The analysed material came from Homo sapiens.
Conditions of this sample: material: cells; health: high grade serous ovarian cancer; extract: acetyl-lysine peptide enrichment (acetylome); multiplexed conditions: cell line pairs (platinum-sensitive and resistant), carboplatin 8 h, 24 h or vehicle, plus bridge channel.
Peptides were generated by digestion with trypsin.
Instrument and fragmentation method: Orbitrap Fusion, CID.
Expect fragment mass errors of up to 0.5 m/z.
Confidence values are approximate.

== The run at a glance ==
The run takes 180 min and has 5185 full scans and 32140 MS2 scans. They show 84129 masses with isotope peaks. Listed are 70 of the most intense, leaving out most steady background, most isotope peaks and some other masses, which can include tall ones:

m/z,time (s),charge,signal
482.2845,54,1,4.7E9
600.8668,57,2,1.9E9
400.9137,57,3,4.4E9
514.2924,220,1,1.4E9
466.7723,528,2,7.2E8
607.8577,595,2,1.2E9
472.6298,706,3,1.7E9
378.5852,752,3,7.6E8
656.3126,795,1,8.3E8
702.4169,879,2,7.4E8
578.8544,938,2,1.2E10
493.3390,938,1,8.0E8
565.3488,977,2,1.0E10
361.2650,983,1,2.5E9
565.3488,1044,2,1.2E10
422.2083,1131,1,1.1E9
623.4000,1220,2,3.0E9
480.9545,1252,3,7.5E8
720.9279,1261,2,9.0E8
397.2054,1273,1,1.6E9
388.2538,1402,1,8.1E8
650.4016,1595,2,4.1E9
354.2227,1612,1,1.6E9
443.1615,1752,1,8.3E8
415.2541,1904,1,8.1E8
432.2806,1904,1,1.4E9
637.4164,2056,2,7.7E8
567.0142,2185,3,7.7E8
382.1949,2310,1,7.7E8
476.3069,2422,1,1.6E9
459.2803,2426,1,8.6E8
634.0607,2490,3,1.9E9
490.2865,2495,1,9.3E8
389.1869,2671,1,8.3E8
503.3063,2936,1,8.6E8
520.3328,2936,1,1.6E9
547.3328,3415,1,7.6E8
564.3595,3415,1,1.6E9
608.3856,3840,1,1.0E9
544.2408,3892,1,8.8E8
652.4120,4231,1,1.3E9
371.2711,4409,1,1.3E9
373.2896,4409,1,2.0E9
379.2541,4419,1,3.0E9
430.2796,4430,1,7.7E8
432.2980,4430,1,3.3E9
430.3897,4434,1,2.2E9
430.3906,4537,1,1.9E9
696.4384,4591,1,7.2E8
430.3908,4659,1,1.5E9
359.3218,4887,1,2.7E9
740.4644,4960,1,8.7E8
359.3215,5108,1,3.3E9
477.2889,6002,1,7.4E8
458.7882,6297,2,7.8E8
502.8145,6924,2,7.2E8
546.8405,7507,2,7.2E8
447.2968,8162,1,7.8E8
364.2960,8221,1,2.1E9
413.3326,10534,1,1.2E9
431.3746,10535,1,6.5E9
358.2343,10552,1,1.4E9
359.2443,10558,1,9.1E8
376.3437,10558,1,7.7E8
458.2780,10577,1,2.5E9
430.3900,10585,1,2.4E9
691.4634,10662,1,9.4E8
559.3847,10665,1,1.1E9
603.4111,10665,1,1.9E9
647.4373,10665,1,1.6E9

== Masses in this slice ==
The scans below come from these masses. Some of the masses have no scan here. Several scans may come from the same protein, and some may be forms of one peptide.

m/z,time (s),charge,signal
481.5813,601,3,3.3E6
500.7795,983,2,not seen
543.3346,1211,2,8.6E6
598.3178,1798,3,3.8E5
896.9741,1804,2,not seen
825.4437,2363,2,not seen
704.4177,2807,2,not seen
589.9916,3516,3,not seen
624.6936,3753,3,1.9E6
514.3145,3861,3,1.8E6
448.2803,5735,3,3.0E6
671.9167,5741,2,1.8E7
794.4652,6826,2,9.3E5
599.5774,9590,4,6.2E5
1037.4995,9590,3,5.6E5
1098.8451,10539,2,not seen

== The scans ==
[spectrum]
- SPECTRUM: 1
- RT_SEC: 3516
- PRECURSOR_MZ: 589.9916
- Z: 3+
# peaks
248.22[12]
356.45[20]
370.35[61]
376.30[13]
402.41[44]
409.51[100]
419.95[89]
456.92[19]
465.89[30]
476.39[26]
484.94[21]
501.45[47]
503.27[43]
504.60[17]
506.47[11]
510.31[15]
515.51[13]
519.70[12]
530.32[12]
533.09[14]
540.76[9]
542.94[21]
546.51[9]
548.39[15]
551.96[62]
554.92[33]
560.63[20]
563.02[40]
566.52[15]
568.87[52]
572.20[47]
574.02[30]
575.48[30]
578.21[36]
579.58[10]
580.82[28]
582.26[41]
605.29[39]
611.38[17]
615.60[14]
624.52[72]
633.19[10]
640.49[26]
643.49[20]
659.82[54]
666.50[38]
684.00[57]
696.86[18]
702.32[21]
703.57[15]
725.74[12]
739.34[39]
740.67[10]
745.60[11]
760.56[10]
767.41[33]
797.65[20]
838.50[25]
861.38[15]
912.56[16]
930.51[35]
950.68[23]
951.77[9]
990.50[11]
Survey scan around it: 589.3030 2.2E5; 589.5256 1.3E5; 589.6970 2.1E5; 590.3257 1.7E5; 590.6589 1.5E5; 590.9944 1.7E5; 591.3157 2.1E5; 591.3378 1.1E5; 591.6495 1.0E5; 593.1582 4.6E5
Fragment annotation:
402.41,y3
419.95,b7 2+
465.89,y7 2+
501.45,b8 2+
503.27,y4
515.51,y8 2+
542.94,b9-H2O 2+
551.96,b9 2+
624.52,b10-H2O 2+
640.49,b5
666.50,y5
684.00,b11 2+
703.57,b12-H2O 2+
739.34,b6
767.41,y6
797.65,b13 2+
838.50,b7
930.51,y7
Proposed sequence: (+229.16)-GAAPNVVYTYTGK(+42.01)R
Match confidence: very strong
Not ruled out: n/a

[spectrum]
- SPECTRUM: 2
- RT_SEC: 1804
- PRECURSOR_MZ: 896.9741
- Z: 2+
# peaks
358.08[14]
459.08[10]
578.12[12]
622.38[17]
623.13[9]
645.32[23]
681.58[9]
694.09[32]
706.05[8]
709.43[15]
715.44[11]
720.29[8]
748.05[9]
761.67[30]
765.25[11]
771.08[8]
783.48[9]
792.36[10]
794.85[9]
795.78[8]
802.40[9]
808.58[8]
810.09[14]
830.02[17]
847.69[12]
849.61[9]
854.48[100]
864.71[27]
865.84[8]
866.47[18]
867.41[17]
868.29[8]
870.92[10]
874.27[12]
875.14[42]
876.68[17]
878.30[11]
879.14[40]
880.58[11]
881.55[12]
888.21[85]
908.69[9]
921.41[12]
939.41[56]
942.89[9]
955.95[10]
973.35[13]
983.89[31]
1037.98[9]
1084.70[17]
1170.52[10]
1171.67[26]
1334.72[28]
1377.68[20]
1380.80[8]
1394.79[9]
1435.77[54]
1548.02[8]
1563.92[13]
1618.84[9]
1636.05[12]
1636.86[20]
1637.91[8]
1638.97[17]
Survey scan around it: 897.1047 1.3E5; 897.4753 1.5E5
Fragment annotation:
622.38,b3
709.43,b4
792.36,b5-H2O
810.09,b12 2+
854.48,y7
888.21,p-H2O 2+
921.41,b6-H2O
939.41,b6
1084.70,y9
1171.67,y10
1334.72,y11
1377.68,b10
1435.77,y12
1618.84,b12
Proposed sequence: (+229.16)-QTYSTEPNNLK(+42.01)AR
Match confidence: very strong
Not ruled out: n/a

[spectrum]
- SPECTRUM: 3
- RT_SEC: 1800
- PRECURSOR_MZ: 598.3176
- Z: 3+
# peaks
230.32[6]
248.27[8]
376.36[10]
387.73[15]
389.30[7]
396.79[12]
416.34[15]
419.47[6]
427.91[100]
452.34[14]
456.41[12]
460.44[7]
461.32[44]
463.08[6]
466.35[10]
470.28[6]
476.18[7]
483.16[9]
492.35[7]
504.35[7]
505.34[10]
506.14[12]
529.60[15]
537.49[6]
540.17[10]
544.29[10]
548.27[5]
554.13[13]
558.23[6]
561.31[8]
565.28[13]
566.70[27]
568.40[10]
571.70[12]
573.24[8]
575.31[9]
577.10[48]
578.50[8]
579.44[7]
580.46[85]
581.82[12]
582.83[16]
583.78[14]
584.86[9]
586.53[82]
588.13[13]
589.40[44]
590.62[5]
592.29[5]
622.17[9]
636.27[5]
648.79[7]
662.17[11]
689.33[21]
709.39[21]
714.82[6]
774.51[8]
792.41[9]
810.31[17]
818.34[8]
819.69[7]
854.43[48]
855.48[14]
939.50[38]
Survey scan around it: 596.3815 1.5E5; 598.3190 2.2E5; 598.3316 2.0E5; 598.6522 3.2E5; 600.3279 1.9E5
Same neutral mass as scan 2, in a different charge state and at about the same time. The peaks in common include that scan's b3, b4, b6 and y7.
Fragment annotation:
416.34,y3
427.91,y7 2+
461.32,b6-H2O 2+
470.28,b6 2+
492.35,y8 2+
529.60,y4
586.53,y10 2+
622.17,b3
689.33,b10 2+
709.39,b4
774.51,b11 2+
792.41,b5-H2O
810.31,b5 or b12 2+
854.43,y7
855.48,y7 isotope
939.50,b6
Proposed sequence: (+229.16)-QTYSTEPNNLK(+42.01)AR
Match confidence: very strong
Not ruled out: n/a

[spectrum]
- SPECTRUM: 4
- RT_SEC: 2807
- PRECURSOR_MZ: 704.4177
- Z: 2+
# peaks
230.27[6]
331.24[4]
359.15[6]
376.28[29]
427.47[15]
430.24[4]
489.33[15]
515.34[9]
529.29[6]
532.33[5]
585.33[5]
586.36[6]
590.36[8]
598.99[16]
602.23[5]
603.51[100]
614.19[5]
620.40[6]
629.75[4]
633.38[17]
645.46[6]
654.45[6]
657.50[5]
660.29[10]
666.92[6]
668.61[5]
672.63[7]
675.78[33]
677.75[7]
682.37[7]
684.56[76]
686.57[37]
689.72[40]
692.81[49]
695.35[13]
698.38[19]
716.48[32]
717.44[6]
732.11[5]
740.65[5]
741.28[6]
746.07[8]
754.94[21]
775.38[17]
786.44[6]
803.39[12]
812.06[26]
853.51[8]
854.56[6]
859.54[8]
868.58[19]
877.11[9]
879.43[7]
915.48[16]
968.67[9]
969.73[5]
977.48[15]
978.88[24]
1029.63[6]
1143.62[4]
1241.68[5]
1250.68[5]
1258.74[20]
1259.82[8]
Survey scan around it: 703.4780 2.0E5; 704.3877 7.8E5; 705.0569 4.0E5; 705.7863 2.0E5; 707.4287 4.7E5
Fragment annotation:
331.24,b1
359.15,y1-NH3
376.28,y1
430.24,b2
529.29,b3
633.38,y3
660.29,b4
695.35,p-H2O 2+
775.38,b5
879.43,y5
Proposed sequence: (+229.16)-TVVMDK(+42.01)SK(+229.16)
Match confidence: strong
Not ruled out: n/a

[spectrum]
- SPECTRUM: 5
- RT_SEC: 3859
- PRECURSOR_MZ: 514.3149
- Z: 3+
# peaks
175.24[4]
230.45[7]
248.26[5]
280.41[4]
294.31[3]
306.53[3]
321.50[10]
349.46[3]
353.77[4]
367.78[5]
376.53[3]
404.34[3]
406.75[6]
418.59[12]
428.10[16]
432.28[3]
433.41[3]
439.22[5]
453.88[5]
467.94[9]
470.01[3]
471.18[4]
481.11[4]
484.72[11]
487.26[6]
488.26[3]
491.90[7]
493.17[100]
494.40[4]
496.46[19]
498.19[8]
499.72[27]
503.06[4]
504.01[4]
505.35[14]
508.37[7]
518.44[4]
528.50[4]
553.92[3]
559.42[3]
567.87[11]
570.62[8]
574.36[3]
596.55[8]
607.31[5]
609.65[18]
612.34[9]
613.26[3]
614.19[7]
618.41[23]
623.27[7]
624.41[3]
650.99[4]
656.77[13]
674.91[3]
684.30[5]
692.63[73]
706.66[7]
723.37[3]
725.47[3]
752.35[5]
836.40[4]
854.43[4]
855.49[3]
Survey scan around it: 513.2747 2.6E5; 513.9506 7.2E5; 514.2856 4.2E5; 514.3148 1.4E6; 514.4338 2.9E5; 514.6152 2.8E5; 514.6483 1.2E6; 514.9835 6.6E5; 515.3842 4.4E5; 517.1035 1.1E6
Fragment annotation:
175.24,y1
353.77,y6 2+
404.34,y7 2+
418.59,b3 2+
467.94,b4 2+
567.87,b6 2+
607.31,y5
609.65,b7-H2O 2+
618.41,b7 2+
Proposed sequence: (+229.16)-K(+229.16)FTVTVTMR
Match confidence: very strong
Not ruled out: n/a

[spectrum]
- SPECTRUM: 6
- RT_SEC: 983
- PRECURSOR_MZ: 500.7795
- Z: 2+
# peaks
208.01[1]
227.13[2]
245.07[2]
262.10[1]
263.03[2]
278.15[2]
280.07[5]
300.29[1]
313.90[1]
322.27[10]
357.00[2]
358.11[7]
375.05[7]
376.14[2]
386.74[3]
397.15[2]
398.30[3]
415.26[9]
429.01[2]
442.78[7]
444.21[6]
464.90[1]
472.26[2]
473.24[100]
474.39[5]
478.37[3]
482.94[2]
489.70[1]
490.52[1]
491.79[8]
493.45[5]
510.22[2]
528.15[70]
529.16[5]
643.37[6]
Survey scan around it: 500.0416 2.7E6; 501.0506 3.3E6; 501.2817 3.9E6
Fragment annotation:
322.27,y4 2+
358.11,b3
415.26,b4
444.21,y6 2+
473.24,y2
474.39,y2 isotope
491.79,p-H2O 2+
510.22,b5-H2O
528.15,b5
529.16,b5 isotope
643.37,y4
Proposed sequence: (+42.01)-AEDGLPK(+229.16)
Match confidence: moderate
Not ruled out: n/a

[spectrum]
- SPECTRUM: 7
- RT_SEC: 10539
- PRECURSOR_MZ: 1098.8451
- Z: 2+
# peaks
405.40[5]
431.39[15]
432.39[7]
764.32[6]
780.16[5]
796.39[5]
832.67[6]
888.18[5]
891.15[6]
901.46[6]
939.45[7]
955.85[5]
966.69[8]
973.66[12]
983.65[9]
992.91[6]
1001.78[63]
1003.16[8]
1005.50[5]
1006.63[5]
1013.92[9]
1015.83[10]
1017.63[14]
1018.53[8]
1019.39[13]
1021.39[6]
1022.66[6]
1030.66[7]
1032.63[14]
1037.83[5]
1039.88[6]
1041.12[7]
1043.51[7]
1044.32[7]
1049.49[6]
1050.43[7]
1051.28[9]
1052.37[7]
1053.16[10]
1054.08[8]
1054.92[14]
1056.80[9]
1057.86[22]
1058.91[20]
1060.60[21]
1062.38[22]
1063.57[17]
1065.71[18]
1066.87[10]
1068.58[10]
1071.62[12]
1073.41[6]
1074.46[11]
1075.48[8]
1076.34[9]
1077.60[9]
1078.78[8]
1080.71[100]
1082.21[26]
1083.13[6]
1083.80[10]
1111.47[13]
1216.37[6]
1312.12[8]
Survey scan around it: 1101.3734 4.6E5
Fragment annotation: none
Proposed sequence: not identified

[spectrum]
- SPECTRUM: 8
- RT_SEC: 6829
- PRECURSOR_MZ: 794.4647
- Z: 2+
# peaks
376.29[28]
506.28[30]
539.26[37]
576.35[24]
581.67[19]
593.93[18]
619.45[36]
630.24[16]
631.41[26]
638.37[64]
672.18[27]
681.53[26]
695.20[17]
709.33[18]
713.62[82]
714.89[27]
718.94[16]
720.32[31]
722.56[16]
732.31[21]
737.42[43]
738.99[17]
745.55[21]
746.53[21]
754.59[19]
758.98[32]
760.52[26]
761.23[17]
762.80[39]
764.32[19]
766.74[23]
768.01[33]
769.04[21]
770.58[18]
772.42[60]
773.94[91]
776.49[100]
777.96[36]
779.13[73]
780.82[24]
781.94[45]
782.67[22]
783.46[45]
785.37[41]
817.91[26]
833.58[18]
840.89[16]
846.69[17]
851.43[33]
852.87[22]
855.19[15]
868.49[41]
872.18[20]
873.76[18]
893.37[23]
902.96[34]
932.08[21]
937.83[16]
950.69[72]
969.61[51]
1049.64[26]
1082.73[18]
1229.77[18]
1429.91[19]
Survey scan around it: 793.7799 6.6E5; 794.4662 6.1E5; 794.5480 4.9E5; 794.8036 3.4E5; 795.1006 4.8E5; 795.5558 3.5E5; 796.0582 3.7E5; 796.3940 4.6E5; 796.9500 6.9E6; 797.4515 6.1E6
Fragment annotation:
376.29,y1
506.28,b2
539.26,y2
619.45,b3
638.37,y3
720.32,b4
737.42,y4
785.37,p-H2O 2+
851.43,b5
868.49,y5
969.61,y6
1049.64,b7
1082.73,y7
1229.77,y8
Proposed sequence: (+229.16)-EFITMVVYK(+229.16)
Match confidence: very strong
Not ruled out: n/a

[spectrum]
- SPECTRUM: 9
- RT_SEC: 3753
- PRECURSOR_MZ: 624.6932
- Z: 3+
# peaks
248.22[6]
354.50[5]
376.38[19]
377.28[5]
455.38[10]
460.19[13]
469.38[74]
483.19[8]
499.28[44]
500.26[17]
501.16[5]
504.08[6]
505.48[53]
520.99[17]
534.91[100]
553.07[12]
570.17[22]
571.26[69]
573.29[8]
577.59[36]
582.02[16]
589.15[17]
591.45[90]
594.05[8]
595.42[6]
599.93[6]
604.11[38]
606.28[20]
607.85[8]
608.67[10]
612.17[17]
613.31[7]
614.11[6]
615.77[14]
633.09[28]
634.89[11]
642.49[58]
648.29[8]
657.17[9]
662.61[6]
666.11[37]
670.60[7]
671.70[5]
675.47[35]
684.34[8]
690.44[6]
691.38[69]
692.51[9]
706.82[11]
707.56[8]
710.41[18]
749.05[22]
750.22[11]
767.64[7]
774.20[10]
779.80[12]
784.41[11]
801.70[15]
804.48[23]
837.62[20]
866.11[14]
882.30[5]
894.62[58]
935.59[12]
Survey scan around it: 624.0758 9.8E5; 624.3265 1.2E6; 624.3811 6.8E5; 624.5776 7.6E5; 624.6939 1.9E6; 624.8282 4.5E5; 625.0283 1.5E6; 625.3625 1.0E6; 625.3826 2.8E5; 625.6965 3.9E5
Fragment annotation:
376.38,y1
377.28,y1 isotope
460.19,b2
469.38,b6 2+
505.48,y2
534.91,b7 2+
573.29,b3
582.02,y8 2+
591.45,b8 2+
604.11,y3
634.89,b9 2+
675.47,b10-H2O 2+
684.34,b10 2+
691.38,y4
692.51,y4 isotope
706.82,y10 2+
710.41,b4
749.05,b11 2+
804.48,y5
935.59,y6
Proposed sequence: (+229.16)-TELHGK(+42.01)MISVEK(+229.16)
Match confidence: very strong
Not ruled out: n/a

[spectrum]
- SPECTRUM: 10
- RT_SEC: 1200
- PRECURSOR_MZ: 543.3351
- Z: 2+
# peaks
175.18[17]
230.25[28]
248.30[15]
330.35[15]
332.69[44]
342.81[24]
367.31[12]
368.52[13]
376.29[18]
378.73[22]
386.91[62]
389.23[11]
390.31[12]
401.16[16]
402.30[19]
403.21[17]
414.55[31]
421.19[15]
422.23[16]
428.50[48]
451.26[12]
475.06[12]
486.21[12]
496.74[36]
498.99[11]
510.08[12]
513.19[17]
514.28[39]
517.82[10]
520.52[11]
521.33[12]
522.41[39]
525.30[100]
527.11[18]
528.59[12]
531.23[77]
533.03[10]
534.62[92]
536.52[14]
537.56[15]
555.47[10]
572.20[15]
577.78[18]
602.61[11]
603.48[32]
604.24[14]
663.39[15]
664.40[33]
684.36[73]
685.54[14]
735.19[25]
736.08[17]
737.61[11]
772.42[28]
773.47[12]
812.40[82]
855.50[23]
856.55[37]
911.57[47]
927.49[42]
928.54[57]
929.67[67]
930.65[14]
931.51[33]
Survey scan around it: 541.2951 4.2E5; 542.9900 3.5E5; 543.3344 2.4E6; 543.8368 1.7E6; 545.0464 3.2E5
Fragment annotation:
175.18,y1
401.16,b2
402.30,y3
486.21,a3
514.28,b3
534.62,p-H2O 2+
572.20,y4
684.36,b4
812.40,b5
911.57,b6
Proposed sequence: (+229.16)-GNLK(+42.01)QVR
Match confidence: strong
Not ruled out: n/a

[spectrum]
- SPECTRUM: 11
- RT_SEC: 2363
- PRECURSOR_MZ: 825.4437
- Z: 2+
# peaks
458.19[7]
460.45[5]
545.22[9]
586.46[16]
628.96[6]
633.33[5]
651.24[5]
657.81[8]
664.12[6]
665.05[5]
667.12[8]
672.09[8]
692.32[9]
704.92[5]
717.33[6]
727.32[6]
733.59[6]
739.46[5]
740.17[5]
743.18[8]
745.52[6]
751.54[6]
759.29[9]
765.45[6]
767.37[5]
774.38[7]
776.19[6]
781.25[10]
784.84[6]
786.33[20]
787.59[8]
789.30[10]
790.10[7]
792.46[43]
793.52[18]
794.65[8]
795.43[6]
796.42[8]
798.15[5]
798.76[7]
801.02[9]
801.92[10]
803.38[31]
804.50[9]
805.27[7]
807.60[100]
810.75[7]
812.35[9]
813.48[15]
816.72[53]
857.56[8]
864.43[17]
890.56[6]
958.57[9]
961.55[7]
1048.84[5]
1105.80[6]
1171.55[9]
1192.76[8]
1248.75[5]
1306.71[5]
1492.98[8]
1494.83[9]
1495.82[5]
Fragment annotation:
458.19,b2
545.22,b3
692.32,b4
765.45,a5
786.33,y7
816.72,p-H2O 2+
857.56,y8
864.43,b6
958.57,y9
961.55,b7
1192.76,y11
1248.75,b10
1306.71,y12
Proposed sequence: (+229.16)-NNSFTAPSTVGK(+42.01)R
Match confidence: very strong
Not ruled out: n/a

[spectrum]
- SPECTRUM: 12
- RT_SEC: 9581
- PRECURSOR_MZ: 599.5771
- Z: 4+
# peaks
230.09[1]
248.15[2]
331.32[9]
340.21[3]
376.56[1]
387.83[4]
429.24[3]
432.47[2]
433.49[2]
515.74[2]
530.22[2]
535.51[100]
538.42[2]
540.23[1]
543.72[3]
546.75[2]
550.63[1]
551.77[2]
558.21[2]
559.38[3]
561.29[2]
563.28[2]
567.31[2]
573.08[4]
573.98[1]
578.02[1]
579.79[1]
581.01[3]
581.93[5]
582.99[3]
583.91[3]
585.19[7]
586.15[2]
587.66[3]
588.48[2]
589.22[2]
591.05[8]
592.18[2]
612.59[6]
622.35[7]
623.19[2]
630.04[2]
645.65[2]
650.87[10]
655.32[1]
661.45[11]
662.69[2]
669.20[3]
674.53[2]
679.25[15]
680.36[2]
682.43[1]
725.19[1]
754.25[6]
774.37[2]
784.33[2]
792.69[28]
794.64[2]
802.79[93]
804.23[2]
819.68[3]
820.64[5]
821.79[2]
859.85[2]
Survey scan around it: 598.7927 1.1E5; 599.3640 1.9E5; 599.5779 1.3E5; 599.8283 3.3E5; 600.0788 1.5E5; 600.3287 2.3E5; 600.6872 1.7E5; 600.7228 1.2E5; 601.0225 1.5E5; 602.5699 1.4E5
Fragment annotation:
429.24,b2
535.51,y13 3+
661.45,b4-H2O
679.25,b4
792.69,b5
802.79,y13 2+
Proposed sequence: (+229.16)-AQYSLPGILHFLQHEWAR
Match confidence: very strong
Not ruled out: n/a

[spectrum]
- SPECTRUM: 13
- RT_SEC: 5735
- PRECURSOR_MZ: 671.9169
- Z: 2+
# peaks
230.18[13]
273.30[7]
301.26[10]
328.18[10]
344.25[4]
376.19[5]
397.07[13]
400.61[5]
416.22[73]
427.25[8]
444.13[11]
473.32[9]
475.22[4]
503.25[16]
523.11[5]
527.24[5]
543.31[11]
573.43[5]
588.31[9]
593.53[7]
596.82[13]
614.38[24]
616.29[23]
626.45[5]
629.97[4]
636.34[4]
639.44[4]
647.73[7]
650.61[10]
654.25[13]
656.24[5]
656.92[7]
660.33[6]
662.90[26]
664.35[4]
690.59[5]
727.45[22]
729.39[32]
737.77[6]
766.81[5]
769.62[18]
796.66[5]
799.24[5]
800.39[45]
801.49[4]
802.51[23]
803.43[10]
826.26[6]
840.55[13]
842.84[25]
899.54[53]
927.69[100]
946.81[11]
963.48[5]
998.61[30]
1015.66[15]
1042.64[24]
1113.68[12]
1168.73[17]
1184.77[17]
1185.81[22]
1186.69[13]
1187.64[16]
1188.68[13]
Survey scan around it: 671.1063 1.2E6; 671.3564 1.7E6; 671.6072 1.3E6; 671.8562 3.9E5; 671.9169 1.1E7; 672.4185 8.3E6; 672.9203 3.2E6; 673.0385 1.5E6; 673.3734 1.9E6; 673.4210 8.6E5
Fragment annotation:
273.30,a1
301.26,b1
328.18,y2-NH3
416.22,b2
427.25,y3-NH3
444.13,y3
475.22,a3
503.25,b3
543.31,y4
588.31,a4
614.38,y5
616.29,b4
662.90,p-H2O 2+
727.45,y6
729.39,b5
800.39,b6
801.49,b6 isotope
840.55,y7
899.54,b7
927.69,y8
998.61,b8
1042.64,y9
1168.73,b9
Proposed sequence: (+229.16)-ADSLLAVVK(+42.01)R
Match confidence: very strong
Not ruled out: n/a

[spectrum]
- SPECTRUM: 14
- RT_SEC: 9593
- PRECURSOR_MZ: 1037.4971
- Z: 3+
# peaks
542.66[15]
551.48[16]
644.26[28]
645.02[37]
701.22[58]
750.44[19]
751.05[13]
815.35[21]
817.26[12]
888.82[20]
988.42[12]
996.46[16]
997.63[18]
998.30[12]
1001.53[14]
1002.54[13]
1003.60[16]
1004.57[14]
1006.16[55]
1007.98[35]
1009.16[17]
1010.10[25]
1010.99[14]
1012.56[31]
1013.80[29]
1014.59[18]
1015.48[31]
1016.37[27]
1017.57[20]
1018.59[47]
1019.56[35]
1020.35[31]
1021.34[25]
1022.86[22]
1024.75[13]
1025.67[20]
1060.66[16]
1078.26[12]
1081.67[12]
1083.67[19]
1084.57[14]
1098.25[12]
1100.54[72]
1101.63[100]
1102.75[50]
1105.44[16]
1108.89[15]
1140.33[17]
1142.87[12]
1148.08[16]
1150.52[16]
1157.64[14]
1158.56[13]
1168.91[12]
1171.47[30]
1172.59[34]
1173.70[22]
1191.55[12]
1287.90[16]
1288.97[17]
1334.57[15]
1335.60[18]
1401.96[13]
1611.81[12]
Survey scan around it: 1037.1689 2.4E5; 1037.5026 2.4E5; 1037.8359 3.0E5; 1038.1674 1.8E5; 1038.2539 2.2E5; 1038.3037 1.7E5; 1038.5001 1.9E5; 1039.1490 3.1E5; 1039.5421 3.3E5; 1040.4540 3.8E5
Fragment annotation: none
Proposed sequence: no reliable match

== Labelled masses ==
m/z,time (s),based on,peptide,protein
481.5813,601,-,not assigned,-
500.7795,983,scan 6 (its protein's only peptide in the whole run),(+42.01)-AEDGLPK(+229.16) (uncertain),"CABS1, if the peptide is right (rests on one peptide)"
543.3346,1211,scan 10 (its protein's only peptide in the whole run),(+229.16)-GNLK(+42.01)QVR,PSPC1 (rests on one peptide)
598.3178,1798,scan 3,(+229.16)-QTYSTEPNNLK(+42.01)AR,RPL28
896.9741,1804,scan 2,(+229.16)-QTYSTEPNNLK(+42.01)AR,RPL28
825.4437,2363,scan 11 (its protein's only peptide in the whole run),(+229.16)-NNSFTAPSTVGK(+42.01)R,PARN (rests on one peptide)
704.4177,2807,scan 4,(+229.16)-TVVMDK(+42.01)SK(+229.16),SAFB (or a close relative)
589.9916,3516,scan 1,(+229.16)-GAAPNVVYTYTGK(+42.01)R,CPSF6
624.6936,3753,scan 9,(+229.16)-TELHGK(+42.01)MISVEK(+229.16),SAFB
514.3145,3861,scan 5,(+229.16)-K(+229.16)FTVTVTMR,MRPL28
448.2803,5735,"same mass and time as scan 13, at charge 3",(+229.16)-ADSLLAVVK(+42.01)R,SAFB (or a close relative)
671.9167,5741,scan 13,(+229.16)-ADSLLAVVK(+42.01)R,SAFB (or a close relative)
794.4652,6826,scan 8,(+229.16)-EFITMVVYK(+229.16),CAPN7
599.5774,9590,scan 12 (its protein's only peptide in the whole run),(+229.16)-AQYSLPGILHFLQHEWAR,STRN (rests on one peptide)
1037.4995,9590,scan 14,not assigned,-
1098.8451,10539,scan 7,not assigned,-

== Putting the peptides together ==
- Scans 4, 9 and 13: 3 peptides of Scaffold attachment factor B1 (SAFB, Q15424). These scans cover residues 286-295, 470-481 and 563-570 of its 915 residues. 2 of the peptides could also come from a close relative.